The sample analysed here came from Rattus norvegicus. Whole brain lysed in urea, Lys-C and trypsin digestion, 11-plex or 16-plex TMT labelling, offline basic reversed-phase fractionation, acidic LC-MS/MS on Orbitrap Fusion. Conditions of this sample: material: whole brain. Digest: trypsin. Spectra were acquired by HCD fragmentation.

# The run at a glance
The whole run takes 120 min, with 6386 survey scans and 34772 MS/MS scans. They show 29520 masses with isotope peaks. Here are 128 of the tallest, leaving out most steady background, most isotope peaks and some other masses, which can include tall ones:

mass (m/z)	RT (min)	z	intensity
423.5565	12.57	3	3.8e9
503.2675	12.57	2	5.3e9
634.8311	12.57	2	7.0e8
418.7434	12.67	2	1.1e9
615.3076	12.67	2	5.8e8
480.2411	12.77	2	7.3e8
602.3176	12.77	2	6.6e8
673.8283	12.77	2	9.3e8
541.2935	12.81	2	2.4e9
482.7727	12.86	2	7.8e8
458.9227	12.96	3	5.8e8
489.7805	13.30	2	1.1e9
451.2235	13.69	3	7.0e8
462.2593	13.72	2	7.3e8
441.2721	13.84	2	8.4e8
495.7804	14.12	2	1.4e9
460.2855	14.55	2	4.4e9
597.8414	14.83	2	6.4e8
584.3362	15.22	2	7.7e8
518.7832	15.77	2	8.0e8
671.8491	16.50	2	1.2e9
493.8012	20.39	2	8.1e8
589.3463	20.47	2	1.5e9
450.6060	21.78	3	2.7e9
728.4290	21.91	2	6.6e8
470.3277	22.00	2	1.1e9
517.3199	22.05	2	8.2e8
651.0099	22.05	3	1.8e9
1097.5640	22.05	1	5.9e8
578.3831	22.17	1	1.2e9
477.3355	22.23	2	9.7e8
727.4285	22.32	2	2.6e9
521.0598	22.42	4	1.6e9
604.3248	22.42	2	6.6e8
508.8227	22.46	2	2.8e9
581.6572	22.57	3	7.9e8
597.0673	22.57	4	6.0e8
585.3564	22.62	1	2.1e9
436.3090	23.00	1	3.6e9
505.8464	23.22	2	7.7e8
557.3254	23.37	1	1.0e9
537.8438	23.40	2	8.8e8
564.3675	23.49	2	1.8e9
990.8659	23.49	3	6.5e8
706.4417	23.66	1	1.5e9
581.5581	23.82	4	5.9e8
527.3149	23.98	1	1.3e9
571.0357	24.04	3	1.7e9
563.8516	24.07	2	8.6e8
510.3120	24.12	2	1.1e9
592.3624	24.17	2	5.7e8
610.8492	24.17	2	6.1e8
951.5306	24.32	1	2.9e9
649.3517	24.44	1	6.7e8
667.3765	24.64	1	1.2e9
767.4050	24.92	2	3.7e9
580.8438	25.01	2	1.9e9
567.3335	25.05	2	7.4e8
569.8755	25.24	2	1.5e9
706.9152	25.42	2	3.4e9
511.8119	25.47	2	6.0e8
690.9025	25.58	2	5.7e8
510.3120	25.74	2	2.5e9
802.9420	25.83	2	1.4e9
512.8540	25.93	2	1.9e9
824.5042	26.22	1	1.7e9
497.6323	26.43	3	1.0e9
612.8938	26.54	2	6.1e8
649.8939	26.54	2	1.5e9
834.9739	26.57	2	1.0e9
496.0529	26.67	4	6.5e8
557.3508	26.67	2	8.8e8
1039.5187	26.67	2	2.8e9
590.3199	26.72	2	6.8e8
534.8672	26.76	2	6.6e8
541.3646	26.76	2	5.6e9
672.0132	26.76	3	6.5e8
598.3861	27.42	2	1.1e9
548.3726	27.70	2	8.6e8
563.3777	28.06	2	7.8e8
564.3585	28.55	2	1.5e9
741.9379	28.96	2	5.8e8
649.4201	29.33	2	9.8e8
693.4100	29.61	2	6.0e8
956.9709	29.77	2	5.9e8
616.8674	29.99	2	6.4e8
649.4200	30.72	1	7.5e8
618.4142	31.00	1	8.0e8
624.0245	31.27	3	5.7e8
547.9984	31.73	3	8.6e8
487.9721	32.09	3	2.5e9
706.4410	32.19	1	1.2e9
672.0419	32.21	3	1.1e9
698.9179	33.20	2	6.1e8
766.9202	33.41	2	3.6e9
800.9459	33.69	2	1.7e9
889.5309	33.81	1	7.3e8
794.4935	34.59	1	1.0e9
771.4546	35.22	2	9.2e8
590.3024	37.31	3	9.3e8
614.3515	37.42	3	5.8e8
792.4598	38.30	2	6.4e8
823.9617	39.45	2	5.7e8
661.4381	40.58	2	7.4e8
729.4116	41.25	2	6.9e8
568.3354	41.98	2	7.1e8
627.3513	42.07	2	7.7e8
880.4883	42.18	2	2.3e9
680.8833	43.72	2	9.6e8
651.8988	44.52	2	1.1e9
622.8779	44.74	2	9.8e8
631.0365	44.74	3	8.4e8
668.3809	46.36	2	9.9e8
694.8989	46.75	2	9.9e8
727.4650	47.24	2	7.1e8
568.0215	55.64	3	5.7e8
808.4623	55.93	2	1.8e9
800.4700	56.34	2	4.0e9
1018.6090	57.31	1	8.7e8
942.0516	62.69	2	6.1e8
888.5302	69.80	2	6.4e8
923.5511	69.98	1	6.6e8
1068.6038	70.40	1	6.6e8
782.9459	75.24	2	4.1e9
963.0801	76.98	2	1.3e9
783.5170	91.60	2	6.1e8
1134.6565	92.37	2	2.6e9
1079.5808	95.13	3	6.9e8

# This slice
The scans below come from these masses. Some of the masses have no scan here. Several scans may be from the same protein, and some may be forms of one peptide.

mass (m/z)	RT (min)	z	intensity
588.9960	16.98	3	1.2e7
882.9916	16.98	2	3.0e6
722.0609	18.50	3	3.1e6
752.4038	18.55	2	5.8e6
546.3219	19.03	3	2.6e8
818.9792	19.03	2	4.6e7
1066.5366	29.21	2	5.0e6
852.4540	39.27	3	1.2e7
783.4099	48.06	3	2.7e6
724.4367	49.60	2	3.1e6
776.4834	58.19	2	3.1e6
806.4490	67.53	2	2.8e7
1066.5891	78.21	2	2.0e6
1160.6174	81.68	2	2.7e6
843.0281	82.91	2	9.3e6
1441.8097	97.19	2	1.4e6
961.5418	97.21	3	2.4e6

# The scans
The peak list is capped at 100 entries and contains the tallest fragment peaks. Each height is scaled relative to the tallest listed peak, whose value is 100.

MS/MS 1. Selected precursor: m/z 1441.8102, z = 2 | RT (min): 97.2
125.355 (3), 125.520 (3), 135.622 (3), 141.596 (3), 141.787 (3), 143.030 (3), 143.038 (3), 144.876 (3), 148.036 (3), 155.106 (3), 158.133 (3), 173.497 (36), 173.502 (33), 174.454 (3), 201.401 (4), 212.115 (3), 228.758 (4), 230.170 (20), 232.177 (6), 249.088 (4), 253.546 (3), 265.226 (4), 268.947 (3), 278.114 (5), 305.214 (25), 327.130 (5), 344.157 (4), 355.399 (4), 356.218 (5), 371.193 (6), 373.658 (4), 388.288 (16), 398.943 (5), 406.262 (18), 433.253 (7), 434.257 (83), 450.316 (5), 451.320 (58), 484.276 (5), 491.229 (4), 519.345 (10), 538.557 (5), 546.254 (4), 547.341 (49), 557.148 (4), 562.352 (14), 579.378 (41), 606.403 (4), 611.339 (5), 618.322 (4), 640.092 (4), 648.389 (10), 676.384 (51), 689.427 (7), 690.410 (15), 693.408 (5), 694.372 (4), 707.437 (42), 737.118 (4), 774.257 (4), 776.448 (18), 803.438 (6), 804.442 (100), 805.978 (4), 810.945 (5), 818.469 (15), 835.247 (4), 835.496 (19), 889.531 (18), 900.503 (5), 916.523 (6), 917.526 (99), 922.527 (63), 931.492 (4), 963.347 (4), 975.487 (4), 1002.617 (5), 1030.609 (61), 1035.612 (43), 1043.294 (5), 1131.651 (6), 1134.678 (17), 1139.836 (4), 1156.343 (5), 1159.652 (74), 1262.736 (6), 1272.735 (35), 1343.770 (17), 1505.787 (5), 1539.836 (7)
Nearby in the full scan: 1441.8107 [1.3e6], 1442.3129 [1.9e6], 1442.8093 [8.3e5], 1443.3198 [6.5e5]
Best hit: [TMTpro]-EIEQLIELANYQVLSQQQK[TMTpro] [0.99]
Source protein: Sodium/calcium exchanger 1 (Slc8a1, A0A8I5ZXH4)
Assignments: y1 at 451.32, y2 at 579.38, y3 at 707.44, y4 at 835.50, y5 at 922.53, y6 at 1035.61, y7 at 1134.68, y8 at 1262.74, y10 at 1539.84, b1 at 434.26, b2 at 547.34, b3 at 676.38, b4 at 804.44, b5 at 917.53, b6 at 1030.61, b7 at 1159.65, b8 at 1272.74, b9 at 1343.77, y2-NH3 at 562.35, y3-H2O at 689.43, y3-NH3 at 690.41, y4-NH3 at 818.47, b5-NH3 at 900.50, a1 at 406.26, a2 at 519.35, a3 at 648.39, a4 at 776.45, a5 at 889.53, a6 at 1002.62, a7 at 1131.65, int(NY) at 278.11, int(SQQ) at 344.16, int(LIE) at 356.22, int(IEQ) at 371.19, int(IEQL) at 484.28, cleaved tag at 305.21

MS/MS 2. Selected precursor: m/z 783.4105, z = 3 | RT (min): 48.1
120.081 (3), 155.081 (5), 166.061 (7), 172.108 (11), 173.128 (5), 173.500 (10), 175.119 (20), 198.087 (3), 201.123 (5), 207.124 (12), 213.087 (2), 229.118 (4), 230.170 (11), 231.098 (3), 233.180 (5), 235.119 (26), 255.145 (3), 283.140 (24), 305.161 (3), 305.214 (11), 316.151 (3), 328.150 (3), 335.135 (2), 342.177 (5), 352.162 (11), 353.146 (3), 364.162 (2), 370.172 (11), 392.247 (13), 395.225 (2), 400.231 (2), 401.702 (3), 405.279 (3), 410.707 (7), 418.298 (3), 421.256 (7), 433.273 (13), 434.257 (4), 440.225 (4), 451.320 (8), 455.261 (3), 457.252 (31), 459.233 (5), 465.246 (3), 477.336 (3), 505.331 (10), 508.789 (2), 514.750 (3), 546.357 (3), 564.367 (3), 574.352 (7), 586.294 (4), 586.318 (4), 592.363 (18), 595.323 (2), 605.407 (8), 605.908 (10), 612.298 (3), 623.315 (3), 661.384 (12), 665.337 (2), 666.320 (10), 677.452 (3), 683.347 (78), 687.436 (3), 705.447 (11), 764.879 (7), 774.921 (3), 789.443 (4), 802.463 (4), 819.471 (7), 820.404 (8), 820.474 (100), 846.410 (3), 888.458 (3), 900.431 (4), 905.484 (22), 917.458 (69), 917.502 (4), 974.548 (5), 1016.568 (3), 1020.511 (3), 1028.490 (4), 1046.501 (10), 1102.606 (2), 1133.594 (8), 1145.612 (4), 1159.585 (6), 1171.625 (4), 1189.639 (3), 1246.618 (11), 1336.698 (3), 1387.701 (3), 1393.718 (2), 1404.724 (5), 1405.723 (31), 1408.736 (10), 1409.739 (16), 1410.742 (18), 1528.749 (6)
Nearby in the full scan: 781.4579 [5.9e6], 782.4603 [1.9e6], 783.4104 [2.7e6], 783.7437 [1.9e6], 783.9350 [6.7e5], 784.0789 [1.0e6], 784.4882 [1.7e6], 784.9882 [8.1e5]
Best hit: [TMTpro]-SLSLDPGQSLEPHPEGPQR [0.99]
Source protein: FYVE, RhoGEF and PH domain-containing protein 1 (Fgd1, A0A8I5ZMG2)
Assignments: y1 at 175.12, y3 at 400.23, y4 at 457.25, y5 at 586.29, y6 at 683.35, y6++ at 342.18, y7 at 820.40, y7++ at 410.71, y8 at 917.46, y8++ at 459.23, y9 at 1046.50, y10 at 1159.59, y11 at 1246.62, y14 at 1528.75, y14++ at 764.88, b1 at 392.25, b2 at 505.33, b3 at 592.36, b4 at 705.45, b5 at 820.47, b7 at 974.55, b8 at 1102.61, b9 at 1189.64, y4-NH3 at 440.23, y6-H2O at 665.34, y6-NH3 at 666.32, y7-H2O++ at 401.70, y8-NH3 at 900.43, y9-H2O at 1028.49, y9-H2O++ at 514.75, b3-H2O at 574.35, b4-H2O at 687.44, b5-H2O at 802.46, b9-H2O at 1171.63, a2 at 477.34, a3 at 564.37, a4 at 677.45, int(PG) at 155.08, int(LS-CO) at 173.13, int(LS) at 201.12, int(PH-CO) at 207.12, int(DP) at 213.09, int(LD) at 229.12, int(PH) at 235.12, int(PGQ) at 283.14, int(SLD) at 316.15, int(EPH) at 364.16, int(PGQS) at 370.17, int(PGQSLE) at 612.30, cleaved tag at 305.21

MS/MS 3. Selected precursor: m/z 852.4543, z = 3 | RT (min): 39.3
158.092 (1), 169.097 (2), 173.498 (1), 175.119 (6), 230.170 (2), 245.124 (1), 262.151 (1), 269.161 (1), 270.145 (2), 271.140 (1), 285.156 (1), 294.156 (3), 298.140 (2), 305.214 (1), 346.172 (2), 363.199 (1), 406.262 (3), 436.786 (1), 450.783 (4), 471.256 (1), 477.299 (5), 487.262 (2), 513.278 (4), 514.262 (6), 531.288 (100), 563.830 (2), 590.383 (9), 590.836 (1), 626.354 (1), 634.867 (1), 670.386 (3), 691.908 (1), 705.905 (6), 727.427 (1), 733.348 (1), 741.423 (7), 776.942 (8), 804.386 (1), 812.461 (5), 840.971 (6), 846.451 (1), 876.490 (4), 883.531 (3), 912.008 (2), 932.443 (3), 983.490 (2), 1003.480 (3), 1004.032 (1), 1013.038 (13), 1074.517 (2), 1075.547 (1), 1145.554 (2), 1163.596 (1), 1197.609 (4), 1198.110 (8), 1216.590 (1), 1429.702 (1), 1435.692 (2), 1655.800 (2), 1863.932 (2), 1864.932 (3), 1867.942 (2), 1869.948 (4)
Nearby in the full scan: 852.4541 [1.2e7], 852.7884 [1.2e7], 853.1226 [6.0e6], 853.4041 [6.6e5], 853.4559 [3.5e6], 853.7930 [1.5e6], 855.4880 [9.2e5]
Best hit: [TMTpro]-TALPGRPEAAAAAAAGAASDPATSR [0.99]
Source protein: N-alpha-acetyltransferase 30 (Naa30, D3ZWS6)
Assignments: y1 at 175.12, y2 at 262.15, y3 at 363.20, y5 at 531.29, y7 at 733.35, y8 at 804.39, y10 at 932.44, y11 at 1003.48, y12 at 1074.52, y13 at 1145.55, y14 at 1216.59, y17 at 1429.70, y19 at 1655.80, y22++ at 983.49, y24++ at 1075.55, b1 at 406.26, b2 at 477.30, b3 at 590.38, b6++ at 450.78, b8++ at 563.83, b10++ at 634.87, b11++ at 670.39, b12++ at 705.91, b13++ at 741.42, b14++ at 776.94, b15++ at 812.46, b16++ at 840.97, b17++ at 876.49, b18++ at 912.01, b20++ at 1013.04, y1-NH3 at 158.09, y2-NH3 at 245.12, y3-NH3 at 346.17, y5-H2O at 513.28, y5-NH3 at 514.26, b6-NH3 at 883.53, b9-NH3++ at 590.84, b10-NH3++ at 626.35, b20-H2O++ at 1004.03, p-H2O+++ at 846.45, int(PA) at 169.10, int(PAT) at 270.15, int(AAAG) at 271.14, int(AAAA) at 285.16, int(PEA) at 298.14, cleaved tag at 305.21

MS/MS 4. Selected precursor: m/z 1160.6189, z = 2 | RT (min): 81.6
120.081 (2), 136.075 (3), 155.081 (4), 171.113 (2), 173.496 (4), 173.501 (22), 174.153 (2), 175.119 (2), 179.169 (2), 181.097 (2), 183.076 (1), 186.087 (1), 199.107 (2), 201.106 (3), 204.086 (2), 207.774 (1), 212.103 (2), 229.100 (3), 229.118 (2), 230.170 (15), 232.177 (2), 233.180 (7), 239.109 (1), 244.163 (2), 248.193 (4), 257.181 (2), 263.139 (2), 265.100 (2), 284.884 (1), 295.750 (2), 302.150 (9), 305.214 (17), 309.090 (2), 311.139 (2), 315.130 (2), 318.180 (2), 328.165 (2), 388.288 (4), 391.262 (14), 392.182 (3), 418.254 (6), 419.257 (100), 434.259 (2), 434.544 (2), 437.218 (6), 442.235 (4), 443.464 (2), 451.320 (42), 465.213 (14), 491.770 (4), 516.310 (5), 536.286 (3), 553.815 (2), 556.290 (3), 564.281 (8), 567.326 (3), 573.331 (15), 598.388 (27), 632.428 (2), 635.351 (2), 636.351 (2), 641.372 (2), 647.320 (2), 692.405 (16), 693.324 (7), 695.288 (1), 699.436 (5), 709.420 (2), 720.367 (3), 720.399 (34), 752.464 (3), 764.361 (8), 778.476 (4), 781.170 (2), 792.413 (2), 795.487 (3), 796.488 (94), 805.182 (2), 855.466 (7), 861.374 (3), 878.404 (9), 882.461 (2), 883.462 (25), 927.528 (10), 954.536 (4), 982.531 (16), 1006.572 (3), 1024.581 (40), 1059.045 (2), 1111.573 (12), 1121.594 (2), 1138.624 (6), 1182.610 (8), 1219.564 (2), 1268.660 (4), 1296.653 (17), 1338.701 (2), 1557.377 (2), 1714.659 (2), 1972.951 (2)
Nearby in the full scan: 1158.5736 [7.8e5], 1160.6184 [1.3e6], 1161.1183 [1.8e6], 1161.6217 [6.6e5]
Best hit: [TMTpro]-NPGFYVEANPMPTFK[TMTpro] [0.99]
Source protein: 1-phosphatidylinositol 4,5-bisphosphate phosphodiesterase gamma-1 (Plcg1, P10686)
Assignments: y1 at 451.32, y2 at 598.39, y3 at 699.44, y4 at 796.49, y5 at 927.53, y6 at 1024.58, y7 at 1138.62, y9 at 1338.70, b1 at 419.26, b2 at 516.31, b3 at 573.33, b4 at 720.40, b5 at 883.46, b6 at 982.53, b7 at 1111.57, b8 at 1182.61, b9 at 1296.65, y4-H2O at 778.48, y6-H2O at 1006.57, y7-NH3 at 1121.59, y11-NH3++ at 792.41, a1 at 391.26, a4 at 692.41, a5 at 855.47, a6 at 954.54, a9 at 1268.66, int(PG) at 155.08, int(PT-CO) at 171.11, int(PT-H2O) at 181.10, int(AN) at 186.09, int(PT) at 199.11, int(PM-CO) at 201.11, int(NP) at 212.10, int(PM) at 229.10, int(VE) at 229.12, int(YV) at 263.14, int(PGF) at 302.15, int(FY) at 311.14, int(EAN) at 315.13, int(YVE) at 392.18, int(PGFY) at 465.21, int(PGFYV) at 564.28, int(PGFYVE) at 693.32, imm F at 120.08, imm Y at 136.08, cleaved tag at 305.21

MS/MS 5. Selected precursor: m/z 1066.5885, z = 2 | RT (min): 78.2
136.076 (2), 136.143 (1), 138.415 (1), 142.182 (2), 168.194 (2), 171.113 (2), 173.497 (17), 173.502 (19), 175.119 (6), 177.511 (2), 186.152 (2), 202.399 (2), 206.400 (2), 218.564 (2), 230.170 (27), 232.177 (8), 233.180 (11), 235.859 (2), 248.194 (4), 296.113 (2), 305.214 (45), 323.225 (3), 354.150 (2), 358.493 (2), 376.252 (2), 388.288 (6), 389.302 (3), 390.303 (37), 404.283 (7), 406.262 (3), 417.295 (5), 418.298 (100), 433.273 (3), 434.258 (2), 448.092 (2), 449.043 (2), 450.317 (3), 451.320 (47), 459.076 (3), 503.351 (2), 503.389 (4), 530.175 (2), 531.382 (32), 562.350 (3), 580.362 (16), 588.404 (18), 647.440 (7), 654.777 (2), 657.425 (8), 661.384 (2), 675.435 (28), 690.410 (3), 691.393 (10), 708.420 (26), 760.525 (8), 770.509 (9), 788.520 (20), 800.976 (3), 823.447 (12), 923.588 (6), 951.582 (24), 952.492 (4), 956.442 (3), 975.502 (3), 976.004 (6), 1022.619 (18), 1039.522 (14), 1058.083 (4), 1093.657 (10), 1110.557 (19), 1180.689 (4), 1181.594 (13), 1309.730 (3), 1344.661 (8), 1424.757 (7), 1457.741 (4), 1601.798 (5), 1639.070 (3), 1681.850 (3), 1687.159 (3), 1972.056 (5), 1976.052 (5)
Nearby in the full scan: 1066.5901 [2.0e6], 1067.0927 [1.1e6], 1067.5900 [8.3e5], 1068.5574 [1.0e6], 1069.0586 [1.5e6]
Best hit: [TMTpro]-ILGSLYAASEDQEK[TMTpro] [0.99]
Source protein: RNA polymerase-associated protein CTR9 homolog (Ctr9, G3V897)
Assignments: y1 at 451.32, y2 at 580.36, y3 at 708.42, y4 at 823.45, y5 at 952.49, y6 at 1039.52, y7 at 1110.56, y8 at 1181.59, y9 at 1344.66, y10 at 1457.74, y12 at 1601.80, b1 at 418.30, b2 at 531.38, b3 at 588.40, b4 at 675.44, b5 at 788.52, b6 at 951.58, b7 at 1022.62, b8 at 1093.66, b9 at 1180.69, b10 at 1309.73, b11 at 1424.76, b13 at 1681.85, y2-H2O at 562.35, y3-H2O at 690.41, y3-NH3 at 691.39, b4-H2O at 657.43, b5-H2O at 770.51, a1 at 390.30, a2 at 503.39, a4 at 647.44, a5 at 760.53, a6 at 923.59, p-NH3++ at 1058.08, int(LG) at 171.11, imm Y at 136.08, cleaved tag at 305.21

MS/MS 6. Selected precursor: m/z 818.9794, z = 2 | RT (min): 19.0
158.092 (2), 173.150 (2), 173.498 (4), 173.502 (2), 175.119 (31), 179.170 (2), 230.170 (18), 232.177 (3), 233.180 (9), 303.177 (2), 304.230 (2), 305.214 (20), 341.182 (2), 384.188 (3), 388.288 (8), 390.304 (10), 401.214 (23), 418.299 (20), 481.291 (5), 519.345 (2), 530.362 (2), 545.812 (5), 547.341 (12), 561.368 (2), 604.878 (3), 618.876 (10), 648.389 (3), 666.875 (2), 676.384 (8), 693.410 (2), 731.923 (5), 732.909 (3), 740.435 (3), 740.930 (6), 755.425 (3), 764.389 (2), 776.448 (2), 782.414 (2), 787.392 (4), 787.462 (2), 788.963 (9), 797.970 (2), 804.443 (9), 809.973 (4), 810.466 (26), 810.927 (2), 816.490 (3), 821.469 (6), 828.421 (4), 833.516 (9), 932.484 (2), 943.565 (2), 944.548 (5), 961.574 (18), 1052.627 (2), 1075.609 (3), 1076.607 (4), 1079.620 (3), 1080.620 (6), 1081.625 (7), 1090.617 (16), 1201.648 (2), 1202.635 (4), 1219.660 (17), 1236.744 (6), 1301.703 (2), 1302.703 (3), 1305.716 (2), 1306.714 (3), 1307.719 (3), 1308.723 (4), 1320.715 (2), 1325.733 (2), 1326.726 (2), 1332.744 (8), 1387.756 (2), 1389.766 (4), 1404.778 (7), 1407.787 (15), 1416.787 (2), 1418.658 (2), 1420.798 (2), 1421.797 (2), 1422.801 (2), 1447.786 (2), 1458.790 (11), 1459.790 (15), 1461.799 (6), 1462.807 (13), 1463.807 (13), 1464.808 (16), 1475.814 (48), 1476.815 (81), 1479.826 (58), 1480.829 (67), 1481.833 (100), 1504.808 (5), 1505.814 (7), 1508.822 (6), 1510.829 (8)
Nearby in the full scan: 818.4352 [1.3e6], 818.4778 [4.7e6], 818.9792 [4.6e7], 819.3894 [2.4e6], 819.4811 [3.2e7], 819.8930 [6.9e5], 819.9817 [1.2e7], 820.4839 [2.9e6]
Best hit: [TMTpro]-LEEQK[TMTpro]PER [0.99]
Source protein: Translationally-controlled tumor protein (Tpt1, P63029)
Assignments: y1 at 175.12, y3 at 401.21, y4 at 833.52, y5 at 961.57, y5++ at 481.29, y6 at 1090.62, y6++ at 545.81, y7 at 1219.66, b1 at 418.30, b2 at 547.34, b3 at 676.38, b4 at 804.44, b5 at 1236.74, b5++ at 618.88, b7++ at 731.92, y1-NH3 at 158.09, y3-NH3 at 384.19, y4-NH3 at 816.49, y5-H2O at 943.57, y5-NH3 at 944.55, y7-H2O at 1201.65, y7-NH3 at 1202.64, a1 at 390.30, a2 at 519.35, a3 at 648.39, a4 at 776.45, p-H2O++ at 809.97, p-NH3++ at 810.47, int(EQK[TMTpro]P) at 787.46, cleaved tag at 305.21

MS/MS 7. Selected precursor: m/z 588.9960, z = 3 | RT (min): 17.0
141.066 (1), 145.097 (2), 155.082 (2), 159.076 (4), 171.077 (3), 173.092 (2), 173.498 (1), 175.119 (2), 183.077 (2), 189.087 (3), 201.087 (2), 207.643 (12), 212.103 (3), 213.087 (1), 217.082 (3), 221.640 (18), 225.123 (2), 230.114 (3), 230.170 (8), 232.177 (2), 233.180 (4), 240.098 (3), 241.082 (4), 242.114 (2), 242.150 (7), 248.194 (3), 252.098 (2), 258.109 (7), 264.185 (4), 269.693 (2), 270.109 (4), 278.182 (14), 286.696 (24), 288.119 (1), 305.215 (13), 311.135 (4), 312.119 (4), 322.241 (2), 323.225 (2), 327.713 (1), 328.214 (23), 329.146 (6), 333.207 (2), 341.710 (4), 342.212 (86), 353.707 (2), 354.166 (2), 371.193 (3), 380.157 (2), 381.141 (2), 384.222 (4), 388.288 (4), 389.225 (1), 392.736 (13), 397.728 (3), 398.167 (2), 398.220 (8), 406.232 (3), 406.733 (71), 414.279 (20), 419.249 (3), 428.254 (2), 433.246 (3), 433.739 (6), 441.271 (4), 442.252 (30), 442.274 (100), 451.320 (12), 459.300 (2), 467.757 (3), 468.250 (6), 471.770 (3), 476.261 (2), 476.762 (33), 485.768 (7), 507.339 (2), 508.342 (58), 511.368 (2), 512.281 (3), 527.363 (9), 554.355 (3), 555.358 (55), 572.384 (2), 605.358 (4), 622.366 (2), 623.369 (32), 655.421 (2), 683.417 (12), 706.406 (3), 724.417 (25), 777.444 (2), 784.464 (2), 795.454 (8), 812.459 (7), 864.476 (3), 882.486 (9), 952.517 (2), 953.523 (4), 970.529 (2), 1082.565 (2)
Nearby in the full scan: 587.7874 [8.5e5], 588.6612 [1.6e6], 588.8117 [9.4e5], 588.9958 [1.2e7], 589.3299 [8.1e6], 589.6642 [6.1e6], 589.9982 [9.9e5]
Best hit: [TMTpro]-HLQEASATDGK[TMTpro] [0.99]
Source protein: Protein GPR107 (Gpr107, D3ZWZ9)
Assignments: y1 at 451.32, y2 at 508.34, y3 at 623.37, y4 at 724.42, y5 at 795.45, y6 at 882.49, y7 at 953.52, y8 at 1082.57, b1 at 442.27, b1++ at 221.64, b2 at 555.36, b2++ at 278.18, b3 at 683.42, b3++ at 342.21, b4 at 812.46, b4++ at 406.73, b5++ at 442.25, b6 at 970.53, b6++ at 485.77, y3-H2O at 605.36, y4-H2O at 706.41, y4-H2O++ at 353.71, y5-H2O at 777.44, y5-H2O++ at 389.23, y6-H2O at 864.48, b3-H2O++ at 333.21, b4-H2O++ at 397.73, b4-NH3++ at 398.22, b5-H2O++ at 433.25, b5-NH3++ at 433.74, b6-H2O at 952.52, b6-H2O++ at 476.76, b7-H2O++ at 512.28, a1 at 414.28, a2 at 527.36, a3 at 655.42, a4 at 784.46, int(AS-H2O) at 141.07, int(AT-CO) at 145.10, int(AT-H2O) at 155.08, int(AS) at 159.08, int(AT) at 173.09, int(EA-H2O) at 183.08, int(TD-CO) at 189.09, int(EA) at 201.09, int(ASA-H2O) at 212.10, int(TD) at 217.08, int(ASA) at 230.11, int(QE-H2O) at 240.10, int(LQ) at 242.15, int(QE) at 258.11, int(EAS-H2O) at 270.11, int(EAS) at 288.12, int(QEA-H2O) at 311.14, int(QEA) at 329.15, int(LQE) at 371.19, cleaved tag at 305.22

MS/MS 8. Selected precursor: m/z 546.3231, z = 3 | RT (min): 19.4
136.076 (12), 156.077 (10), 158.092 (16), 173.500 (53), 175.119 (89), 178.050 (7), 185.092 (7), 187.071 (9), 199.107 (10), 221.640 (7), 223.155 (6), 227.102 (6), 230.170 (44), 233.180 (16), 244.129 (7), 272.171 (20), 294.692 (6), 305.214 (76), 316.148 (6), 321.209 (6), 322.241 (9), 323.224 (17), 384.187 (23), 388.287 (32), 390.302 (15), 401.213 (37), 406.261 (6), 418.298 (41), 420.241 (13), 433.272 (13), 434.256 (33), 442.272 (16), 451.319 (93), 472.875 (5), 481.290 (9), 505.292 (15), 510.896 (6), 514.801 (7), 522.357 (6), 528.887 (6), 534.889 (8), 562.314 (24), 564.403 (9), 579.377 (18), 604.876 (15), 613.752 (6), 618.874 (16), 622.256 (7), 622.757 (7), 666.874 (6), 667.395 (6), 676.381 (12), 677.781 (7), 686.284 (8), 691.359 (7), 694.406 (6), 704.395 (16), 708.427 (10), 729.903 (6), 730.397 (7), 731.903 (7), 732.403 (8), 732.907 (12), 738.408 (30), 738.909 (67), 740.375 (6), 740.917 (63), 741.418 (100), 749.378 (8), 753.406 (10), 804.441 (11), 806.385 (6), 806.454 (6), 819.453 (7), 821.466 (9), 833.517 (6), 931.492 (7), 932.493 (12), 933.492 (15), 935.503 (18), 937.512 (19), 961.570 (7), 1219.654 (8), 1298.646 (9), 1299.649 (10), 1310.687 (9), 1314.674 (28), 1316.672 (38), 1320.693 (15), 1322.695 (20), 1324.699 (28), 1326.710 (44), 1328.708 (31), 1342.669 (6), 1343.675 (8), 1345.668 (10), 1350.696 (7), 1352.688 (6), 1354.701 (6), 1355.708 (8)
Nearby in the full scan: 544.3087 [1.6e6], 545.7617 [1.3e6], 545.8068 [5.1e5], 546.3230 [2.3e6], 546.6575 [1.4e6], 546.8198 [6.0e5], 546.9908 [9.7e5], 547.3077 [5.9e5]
Same neutral mass as scan 6, at another charge and at about the same time. Recurring here: scan 6's b4, b5++, y1, y3, y4, y5, y5++ and y7.
Best hit: [TMTpro]-LEEQK[TMTpro]PER [0.98]
Source protein: Translationally-controlled tumor protein (Tpt1, P63029)
Assignments: y1 at 175.12, y3 at 401.21, y4 at 833.52, y5 at 961.57, y5++ at 481.29, y7 at 1219.65, b1 at 418.30, b3 at 676.38, b4 at 804.44, b5++ at 618.87, b6++ at 667.40, y1-NH3 at 158.09, y3-NH3 at 384.19, a1 at 390.30, cleaved tag at 305.21

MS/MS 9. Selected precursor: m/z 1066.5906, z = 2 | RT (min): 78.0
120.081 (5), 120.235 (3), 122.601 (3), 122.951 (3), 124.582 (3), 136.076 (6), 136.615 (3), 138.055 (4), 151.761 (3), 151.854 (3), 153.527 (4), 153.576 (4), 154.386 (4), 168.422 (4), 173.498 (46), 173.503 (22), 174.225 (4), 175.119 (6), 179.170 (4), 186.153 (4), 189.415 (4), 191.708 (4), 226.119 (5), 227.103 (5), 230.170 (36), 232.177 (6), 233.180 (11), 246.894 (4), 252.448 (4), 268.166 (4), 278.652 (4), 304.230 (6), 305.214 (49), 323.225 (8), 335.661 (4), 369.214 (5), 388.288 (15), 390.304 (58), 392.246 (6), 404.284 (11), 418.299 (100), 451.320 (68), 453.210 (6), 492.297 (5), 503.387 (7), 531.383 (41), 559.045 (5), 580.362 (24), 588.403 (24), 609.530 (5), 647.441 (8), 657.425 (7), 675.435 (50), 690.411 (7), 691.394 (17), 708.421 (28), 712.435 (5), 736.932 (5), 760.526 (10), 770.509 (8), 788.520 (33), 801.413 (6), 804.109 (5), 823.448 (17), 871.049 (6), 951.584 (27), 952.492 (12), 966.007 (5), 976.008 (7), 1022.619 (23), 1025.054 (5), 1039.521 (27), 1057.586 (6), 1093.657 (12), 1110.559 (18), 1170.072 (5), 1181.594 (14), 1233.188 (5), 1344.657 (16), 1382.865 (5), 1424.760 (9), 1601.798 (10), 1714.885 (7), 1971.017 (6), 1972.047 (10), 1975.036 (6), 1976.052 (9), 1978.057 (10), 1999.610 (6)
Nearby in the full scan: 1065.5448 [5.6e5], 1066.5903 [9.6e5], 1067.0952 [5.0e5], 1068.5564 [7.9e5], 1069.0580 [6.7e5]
The same precursor as scan 5 and at about the same time. Recurring here: scan 5's y3, y4, y5, y6, y7, y8, y9 and y12.
Best hit: [TMTpro]-ILGSLYAASEDQEK[TMTpro] [0.99]
Source protein: RNA polymerase-associated protein CTR9 homolog (Ctr9, G3V897)
Assignments: y1 at 451.32, y2 at 580.36, y3 at 708.42, y4 at 823.45, y5 at 952.49, y6 at 1039.52, y7 at 1110.56, y8 at 1181.59, y9 at 1344.66, y12 at 1601.80, y13 at 1714.89, b1 at 418.30, b2 at 531.38, b3 at 588.40, b4 at 675.44, b5 at 788.52, b6 at 951.58, b7 at 1022.62, b8 at 1093.66, b11 at 1424.76, y3-H2O at 690.41, y3-NH3 at 691.39, b4-H2O at 657.43, b5-H2O at 770.51, a1 at 390.30, a2 at 503.39, a4 at 647.44, a5 at 760.53, p-H2O++ at 1057.59, imm Y at 136.08, cleaved tag at 305.21

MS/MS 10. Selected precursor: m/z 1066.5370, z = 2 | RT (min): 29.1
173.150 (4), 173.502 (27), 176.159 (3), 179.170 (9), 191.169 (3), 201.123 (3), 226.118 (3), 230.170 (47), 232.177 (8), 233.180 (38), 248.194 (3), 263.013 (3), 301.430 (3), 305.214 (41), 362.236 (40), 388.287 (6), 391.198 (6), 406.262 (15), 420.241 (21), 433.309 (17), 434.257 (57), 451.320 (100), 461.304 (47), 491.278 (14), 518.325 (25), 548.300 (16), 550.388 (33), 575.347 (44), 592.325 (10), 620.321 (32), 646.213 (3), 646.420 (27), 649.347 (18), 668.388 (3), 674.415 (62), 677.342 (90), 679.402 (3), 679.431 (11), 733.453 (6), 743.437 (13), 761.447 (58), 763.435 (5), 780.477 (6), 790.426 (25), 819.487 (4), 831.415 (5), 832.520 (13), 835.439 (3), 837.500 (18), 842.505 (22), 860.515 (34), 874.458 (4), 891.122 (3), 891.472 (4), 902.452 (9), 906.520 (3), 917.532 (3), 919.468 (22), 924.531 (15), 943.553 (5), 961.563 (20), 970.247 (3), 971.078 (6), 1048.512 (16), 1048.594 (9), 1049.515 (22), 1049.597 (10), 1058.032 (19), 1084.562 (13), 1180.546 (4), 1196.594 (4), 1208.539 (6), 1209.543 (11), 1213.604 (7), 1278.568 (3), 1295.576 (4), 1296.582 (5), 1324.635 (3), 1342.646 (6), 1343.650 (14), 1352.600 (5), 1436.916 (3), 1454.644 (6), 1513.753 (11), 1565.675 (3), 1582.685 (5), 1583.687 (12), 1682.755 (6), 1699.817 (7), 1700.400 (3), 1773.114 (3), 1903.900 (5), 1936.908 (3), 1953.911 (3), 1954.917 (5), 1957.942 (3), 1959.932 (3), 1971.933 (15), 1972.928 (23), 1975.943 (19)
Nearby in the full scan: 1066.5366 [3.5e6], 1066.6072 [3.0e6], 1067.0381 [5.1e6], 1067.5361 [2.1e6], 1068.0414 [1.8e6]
Best hit: [TMTpro]-EGEGIEEC[Carbamidomethyl]SGTEVK[TMTpro] [0.99]
Source protein: Protein 4.1 (Epb41, A6ISR5)
Assignments: y1 at 451.32, y2 at 550.39, y3 at 679.43, y4 at 780.48, y5 at 837.50, y6 at 924.53, y7 at 1084.56, y8 at 1213.60, y9 at 1342.65, b1 at 434.26, b2 at 491.28, b3 at 620.32, b4 at 677.34, b5 at 790.43, b6 at 919.47, b7 at 1048.51, b8 at 1208.54, b9 at 1295.58, b10 at 1352.60, b12 at 1582.69, y1-H2O at 433.31, y5-H2O at 819.49, y6-H2O at 906.52, y9-H2O at 1324.64, a1 at 406.26, a3 at 592.33, a4 at 649.35, a6 at 891.47, a8 at 1180.55, p-NH3++ at 1058.03, cleaved tag at 305.21, b9 13C at 1296.58

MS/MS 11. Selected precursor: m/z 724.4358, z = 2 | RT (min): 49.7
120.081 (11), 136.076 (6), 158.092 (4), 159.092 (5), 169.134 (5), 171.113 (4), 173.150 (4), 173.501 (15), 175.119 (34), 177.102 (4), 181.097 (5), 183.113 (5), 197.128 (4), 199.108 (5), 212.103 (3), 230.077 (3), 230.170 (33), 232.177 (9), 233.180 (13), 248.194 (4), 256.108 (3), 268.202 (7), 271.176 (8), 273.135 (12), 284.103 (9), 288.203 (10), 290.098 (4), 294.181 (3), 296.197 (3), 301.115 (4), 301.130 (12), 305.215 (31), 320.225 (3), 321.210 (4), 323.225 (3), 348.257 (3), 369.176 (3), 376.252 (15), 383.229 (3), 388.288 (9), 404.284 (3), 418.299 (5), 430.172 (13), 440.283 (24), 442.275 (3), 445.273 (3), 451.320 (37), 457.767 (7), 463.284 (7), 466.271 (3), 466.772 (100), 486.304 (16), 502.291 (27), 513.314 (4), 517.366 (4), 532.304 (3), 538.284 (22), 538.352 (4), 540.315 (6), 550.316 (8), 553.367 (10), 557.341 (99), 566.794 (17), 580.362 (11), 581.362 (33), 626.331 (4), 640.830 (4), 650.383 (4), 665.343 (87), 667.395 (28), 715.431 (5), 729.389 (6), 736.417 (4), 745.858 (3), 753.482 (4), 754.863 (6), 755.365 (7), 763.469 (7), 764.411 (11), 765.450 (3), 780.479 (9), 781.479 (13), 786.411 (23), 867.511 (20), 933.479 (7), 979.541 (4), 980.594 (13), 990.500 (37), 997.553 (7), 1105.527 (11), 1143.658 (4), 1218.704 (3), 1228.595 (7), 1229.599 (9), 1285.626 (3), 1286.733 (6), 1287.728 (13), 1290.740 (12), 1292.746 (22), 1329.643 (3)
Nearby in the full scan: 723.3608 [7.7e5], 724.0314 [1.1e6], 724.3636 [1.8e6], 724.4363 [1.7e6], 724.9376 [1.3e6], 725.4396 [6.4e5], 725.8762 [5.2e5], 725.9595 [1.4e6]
Best hit: [TMTpro]-YISLSEK[TMTpro] [0.90]
Source protein: Phosphatidylinositol 4-kinase alpha (Pi4ka, O08662)
Assignments: y1 at 451.32, y2 at 580.36, y3 at 667.40, y4 at 780.48, y5 at 867.51, y6 at 980.59, b2 at 581.36, b4 at 781.48, b6 at 997.55, b3-H2O at 650.38, b4-H2O at 763.47, b6-H2O at 979.54, a1 at 440.28, a2 at 553.37, a4 at 753.48, p-H2O++ at 715.43, imm Y at 136.08, cleaved tag at 305.22

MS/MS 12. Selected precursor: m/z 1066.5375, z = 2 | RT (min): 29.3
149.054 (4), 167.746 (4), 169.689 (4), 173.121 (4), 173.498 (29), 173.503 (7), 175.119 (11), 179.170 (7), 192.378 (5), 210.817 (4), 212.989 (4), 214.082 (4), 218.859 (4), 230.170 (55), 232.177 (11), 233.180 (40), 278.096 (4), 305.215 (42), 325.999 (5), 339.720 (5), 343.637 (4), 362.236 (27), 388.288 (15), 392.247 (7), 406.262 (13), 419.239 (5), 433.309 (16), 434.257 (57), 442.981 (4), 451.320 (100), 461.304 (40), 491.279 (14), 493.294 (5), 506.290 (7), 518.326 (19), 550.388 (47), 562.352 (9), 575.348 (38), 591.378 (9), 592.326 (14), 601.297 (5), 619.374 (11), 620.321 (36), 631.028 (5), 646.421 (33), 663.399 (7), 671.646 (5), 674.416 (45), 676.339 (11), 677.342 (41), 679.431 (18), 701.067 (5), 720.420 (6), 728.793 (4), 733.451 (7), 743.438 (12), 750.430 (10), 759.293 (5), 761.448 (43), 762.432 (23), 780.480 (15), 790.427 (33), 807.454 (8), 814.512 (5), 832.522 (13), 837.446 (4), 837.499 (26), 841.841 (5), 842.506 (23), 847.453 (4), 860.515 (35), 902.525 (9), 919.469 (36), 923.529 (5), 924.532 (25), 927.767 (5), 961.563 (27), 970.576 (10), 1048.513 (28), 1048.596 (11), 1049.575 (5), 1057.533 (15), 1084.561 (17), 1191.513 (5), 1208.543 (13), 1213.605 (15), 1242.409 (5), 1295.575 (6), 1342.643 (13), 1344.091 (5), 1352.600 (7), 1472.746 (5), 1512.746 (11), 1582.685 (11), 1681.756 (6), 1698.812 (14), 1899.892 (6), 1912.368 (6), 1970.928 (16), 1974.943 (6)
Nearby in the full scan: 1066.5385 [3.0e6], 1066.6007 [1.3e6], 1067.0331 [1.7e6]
Same precursor as scan 10 and at about the same time. Shared peaks include scan 10's y2, y3, y4, y5, y6, y7, y8 and y9.
Best hit: [TMTpro]-EGEGIEEC[Carbamidomethyl]SGTEVK[TMTpro] [0.99]
Source protein: Protein 4.1 (Epb41, A6ISR5)
Assignments: y1 at 451.32, y2 at 550.39, y3 at 679.43, y4 at 780.48, y5 at 837.50, y6 at 924.53, y7 at 1084.56, y8 at 1213.61, y9 at 1342.64, y11 at 1512.75, y13 at 1698.81, b1 at 434.26, b2 at 491.28, b3 at 620.32, b4 at 677.34, b5 at 790.43, b6 at 919.47, b7 at 1048.51, b8 at 1208.54, b9 at 1295.58, b10 at 1352.60, b12 at 1582.69, b13 at 1681.76, y1-H2O at 433.31, a1 at 406.26, a3 at 592.33, a5 at 762.43, p-H2O++ at 1057.53, cleaved tag at 305.22

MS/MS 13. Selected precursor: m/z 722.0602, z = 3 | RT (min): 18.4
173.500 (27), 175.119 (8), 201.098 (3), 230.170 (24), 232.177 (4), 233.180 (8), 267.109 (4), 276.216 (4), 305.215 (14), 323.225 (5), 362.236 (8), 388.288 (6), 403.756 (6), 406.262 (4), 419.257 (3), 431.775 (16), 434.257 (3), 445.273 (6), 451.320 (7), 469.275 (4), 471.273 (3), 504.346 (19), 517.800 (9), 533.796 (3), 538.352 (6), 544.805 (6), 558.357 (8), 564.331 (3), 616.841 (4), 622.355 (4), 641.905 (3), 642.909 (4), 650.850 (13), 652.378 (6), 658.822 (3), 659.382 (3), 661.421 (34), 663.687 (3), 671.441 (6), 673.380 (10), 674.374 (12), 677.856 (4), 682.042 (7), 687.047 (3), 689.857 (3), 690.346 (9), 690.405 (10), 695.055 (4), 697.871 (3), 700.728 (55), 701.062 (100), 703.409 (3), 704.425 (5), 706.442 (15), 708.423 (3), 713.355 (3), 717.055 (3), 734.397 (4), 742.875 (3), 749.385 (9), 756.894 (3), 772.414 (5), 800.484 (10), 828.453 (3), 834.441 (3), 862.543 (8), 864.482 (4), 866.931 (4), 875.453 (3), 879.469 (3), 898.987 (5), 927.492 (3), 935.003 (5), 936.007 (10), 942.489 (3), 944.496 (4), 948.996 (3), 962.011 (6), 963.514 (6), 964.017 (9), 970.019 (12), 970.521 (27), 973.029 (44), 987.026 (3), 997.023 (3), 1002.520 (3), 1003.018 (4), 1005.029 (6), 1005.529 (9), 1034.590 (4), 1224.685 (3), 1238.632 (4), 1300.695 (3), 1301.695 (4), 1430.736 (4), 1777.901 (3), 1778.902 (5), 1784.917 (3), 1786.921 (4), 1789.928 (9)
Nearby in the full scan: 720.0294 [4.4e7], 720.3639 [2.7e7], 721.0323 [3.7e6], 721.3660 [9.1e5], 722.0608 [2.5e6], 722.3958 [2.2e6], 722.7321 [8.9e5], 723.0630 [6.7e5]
Best hit: [TMTpro]-GM[Oxidation]IIEHEGDRPASK[TMTpro] [0.90]
Source protein: Sodium/calcium exchanger 1 (Slc8a1, A0A8I5ZXH4)
Assignments: y1 at 451.32, y2 at 538.35, y4 at 706.44, y5 at 862.54, y5++ at 431.78, y7 at 1034.59, y7++ at 517.80, y9 at 1300.70, y9++ at 650.85, y12++ at 828.45, b1 at 362.24, b3 at 622.36, b5 at 864.48, y13-H2O at 1784.92, b2-CH4SO at 445.27, b3-CH4SO at 558.36, b4-CH4SO at 671.44, b5-CH4SO at 800.48, b9-CH4SO at 1238.63, p-CH4SO+++ at 700.73, cleaved tag at 305.22, p-CH4SO+++ 13C at 701.06, y9 13C at 1301.70

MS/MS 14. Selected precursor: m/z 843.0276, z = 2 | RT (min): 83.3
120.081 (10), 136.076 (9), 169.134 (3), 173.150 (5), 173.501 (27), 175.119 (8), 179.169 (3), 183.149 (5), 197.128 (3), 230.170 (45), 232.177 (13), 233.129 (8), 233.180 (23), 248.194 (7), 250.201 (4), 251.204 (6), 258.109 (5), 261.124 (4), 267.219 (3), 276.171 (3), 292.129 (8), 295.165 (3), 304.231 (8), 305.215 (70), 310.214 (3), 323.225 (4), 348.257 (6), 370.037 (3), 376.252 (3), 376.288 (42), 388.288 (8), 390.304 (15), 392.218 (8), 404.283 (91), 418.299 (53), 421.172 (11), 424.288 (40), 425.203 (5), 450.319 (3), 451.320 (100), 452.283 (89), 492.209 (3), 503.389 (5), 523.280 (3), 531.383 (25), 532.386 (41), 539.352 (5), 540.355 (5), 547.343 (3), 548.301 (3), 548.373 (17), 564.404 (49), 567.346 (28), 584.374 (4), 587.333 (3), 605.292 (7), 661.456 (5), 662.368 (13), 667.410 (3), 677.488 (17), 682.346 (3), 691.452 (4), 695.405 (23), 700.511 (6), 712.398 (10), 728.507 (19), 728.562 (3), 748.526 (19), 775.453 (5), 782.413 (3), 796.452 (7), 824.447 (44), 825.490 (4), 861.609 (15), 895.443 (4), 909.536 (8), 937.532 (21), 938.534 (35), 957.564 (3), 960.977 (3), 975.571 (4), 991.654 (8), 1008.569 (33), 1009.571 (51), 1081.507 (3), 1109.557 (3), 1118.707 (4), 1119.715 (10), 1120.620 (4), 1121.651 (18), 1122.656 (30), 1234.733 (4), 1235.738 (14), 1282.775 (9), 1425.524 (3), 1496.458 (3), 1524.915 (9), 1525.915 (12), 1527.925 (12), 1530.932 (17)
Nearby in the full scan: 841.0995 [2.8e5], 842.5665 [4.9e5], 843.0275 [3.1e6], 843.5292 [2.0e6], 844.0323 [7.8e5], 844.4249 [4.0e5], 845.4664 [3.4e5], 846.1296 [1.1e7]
Best hit: [TMTpro]-VYQEIAILK[TMTpro] [0.99]
Source protein: Calcium/calmodulin-dependent protein kinase kinase 1 (Camkk1, P97756) (or a close relative)
Assignments: y1 at 451.32, y2 at 564.40, y3 at 677.49, y4 at 748.53, y5 at 861.61, y7 at 1118.71, b1 at 404.28, b2 at 567.35, b3 at 695.41, b4 at 824.45, b5 at 937.53, b6 at 1008.57, b7 at 1121.65, b8 at 1234.73, a1 at 376.29, a2 at 539.35, a3 at 667.41, a4 at 796.45, a5 at 909.54, int(YQE) at 421.17, imm Y at 136.08, cleaved tag at 305.22

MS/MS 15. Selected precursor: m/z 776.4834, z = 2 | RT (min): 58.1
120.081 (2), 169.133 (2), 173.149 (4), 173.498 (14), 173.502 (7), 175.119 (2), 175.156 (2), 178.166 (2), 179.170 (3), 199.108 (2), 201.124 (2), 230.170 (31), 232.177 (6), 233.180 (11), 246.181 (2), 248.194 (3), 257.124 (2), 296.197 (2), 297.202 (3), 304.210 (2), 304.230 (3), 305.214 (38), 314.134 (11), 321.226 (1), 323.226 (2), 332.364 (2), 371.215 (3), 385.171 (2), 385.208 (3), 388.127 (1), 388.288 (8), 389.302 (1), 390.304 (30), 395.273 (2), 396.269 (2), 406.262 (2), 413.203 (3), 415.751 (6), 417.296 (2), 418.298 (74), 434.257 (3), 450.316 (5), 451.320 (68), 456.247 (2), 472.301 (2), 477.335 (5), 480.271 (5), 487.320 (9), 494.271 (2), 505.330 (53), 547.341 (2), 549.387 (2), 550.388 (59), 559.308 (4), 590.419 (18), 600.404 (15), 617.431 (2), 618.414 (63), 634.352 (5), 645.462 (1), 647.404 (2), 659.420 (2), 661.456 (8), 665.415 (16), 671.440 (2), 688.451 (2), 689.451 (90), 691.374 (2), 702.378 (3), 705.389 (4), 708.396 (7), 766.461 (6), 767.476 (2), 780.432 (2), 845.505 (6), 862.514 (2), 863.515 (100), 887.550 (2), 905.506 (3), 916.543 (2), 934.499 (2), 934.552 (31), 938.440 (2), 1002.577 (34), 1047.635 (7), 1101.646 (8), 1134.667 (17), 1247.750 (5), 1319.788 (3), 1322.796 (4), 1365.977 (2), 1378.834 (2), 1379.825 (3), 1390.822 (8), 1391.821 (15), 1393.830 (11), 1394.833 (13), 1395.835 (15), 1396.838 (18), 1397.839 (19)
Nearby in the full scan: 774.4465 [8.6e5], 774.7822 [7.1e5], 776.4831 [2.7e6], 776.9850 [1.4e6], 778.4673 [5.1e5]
Best hit: [TMTpro]-LSLAPTDVK[TMTpro] [0.99]
Source protein: Ataxin 2-like (Atxn2l, A0A0G2JYE0)
Assignments: y1 at 451.32, y2 at 550.39, y3 at 665.42, y4 at 766.46, y5 at 863.52, y6 at 934.55, y7 at 1047.64, y8 at 1134.67, b1 at 418.30, b2 at 505.33, b3 at 618.41, b4 at 689.45, b6 at 887.55, b7 at 1002.58, b8 at 1101.65, y3-H2O at 647.40, y5-H2O at 845.51, y6-H2O at 916.54, b2-H2O at 487.32, b3-H2O at 600.40, b4-H2O at 671.44, a1 at 390.30, a2 at 477.34, a3 at 590.42, a4 at 661.46, p-H2O++ at 767.48, int(PT) at 199.11, int(SL) at 201.12, int(PTD) at 314.13, int(APTD) at 385.17, int(PTDV) at 413.20, cleaved tag at 305.21

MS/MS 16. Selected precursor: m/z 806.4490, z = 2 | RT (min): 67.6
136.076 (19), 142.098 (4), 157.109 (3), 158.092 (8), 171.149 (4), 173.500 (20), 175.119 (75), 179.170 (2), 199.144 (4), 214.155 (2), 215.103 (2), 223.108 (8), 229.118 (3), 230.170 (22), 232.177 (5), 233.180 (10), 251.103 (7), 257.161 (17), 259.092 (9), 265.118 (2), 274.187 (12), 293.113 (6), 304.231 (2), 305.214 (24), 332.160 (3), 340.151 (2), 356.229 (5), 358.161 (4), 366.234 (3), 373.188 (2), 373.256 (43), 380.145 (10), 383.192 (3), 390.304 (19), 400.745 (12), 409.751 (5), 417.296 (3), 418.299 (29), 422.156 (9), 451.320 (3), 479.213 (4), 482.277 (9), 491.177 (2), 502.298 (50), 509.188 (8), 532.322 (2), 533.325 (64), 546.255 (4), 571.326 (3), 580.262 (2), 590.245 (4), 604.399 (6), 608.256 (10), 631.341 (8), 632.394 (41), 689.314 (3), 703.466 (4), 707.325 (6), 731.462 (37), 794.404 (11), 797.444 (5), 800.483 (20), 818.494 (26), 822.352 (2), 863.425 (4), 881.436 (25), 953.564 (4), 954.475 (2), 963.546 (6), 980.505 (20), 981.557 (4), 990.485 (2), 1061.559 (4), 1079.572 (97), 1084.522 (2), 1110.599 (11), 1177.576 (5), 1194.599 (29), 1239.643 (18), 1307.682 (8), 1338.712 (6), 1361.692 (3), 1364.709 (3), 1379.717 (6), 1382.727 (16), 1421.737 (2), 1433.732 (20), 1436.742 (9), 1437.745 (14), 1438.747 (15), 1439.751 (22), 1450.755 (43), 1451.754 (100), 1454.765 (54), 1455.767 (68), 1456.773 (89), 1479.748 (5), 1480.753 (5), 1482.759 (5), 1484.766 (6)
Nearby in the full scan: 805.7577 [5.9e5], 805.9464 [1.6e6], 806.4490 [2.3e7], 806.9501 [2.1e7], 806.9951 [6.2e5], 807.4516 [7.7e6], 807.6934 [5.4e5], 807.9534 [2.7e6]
Best hit: [TMTpro]-LDVVSYEEVVR [0.99]
Source protein: 55 kDa erythrocyte membrane protein (Mpp1, Q6F6B2)
Assignments: y1 at 175.12, y2 at 274.19, y3 at 373.26, y4 at 502.30, y5 at 631.34, y6 at 794.40, y7 at 881.44, y8 at 980.51, y9 at 1079.57, y10 at 1194.60, b1 at 418.30, b2 at 533.33, b3 at 632.39, b4 at 731.46, b5 at 818.49, b6 at 981.56, b7 at 1110.60, b8 at 1239.64, b9 at 1338.71, y1-H2O at 157.11, y1-NH3 at 158.09, y2-NH3 at 257.16, y3-NH3 at 356.23, y7-H2O at 863.43, y9-H2O at 1061.56, y10-NH3 at 1177.58, b5-H2O at 800.48, b6-H2O at 963.55, a1 at 390.30, a3 at 604.40, a4 at 703.47, a6 at 953.56, p-H2O++ at 797.44, int(VV-CO) at 171.15, int(VV) at 199.14, int(DV) at 215.10, int(SY-CO) at 223.11, int(EV) at 229.12, int(SY) at 251.10, int(EE) at 259.09, int(YE-CO) at 265.12, int(YE) at 293.11, int(EEV-H2O) at 340.15, int(EEV) at 358.16, int(SYE) at 380.15, int(YEE) at 422.16, int(VSYE) at 479.21, int(SYEE) at 509.19, imm Y at 136.08, cleaved tag at 305.21

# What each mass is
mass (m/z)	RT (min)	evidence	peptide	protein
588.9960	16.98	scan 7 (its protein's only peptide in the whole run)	[TMTpro]-HLQEASATDGK[TMTpro]	Gpr107 (rests on one peptide)
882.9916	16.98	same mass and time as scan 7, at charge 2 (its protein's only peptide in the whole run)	[TMTpro]-HLQEASATDGK[TMTpro]	Gpr107 (rests on one peptide)
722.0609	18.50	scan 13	[TMTpro]-GM[Oxidation]IIEHEGDRPASK[TMTpro]	Slc8a1
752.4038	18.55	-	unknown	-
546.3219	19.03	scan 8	[TMTpro]-LEEQK[TMTpro]PER	Tpt1
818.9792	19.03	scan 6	[TMTpro]-LEEQK[TMTpro]PER	Tpt1
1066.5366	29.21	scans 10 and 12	[TMTpro]-EGEGIEEC[Carbamidomethyl]SGTEVK[TMTpro]	Epb41
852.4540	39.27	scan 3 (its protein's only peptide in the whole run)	[TMTpro]-TALPGRPEAAAAAAAGAASDPATSR	Naa30 (rests on one peptide)
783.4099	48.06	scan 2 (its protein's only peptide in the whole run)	[TMTpro]-SLSLDPGQSLEPHPEGPQR	Fgd1 (rests on one peptide)
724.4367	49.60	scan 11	[TMTpro]-YISLSEK[TMTpro]	Pi4ka
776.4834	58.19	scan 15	[TMTpro]-LSLAPTDVK[TMTpro]	Atxn2l
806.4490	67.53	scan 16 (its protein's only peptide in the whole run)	[TMTpro]-LDVVSYEEVVR	Mpp1 (rests on one peptide)
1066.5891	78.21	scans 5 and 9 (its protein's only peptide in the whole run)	[TMTpro]-ILGSLYAASEDQEK[TMTpro]	Ctr9 (rests on one peptide)
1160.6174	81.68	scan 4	[TMTpro]-NPGFYVEANPMPTFK[TMTpro]	Plcg1
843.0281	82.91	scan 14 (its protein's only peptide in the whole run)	[TMTpro]-VYQEIAILK[TMTpro]	Camkk1 (or a close relative) (rests on one peptide)
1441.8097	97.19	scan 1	[TMTpro]-EIEQLIELANYQVLSQQQK[TMTpro]	Slc8a1
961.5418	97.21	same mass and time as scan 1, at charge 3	[TMTpro]-EIEQLIELANYQVLSQQQK[TMTpro]	Slc8a1

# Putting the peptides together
- Scans 1 and 13: 2 peptides of Sodium/calcium exchanger 1 (Slc8a1, A0A8I5ZXH4). These scans cover residues 270-283 and 338-356 of its 965 residues.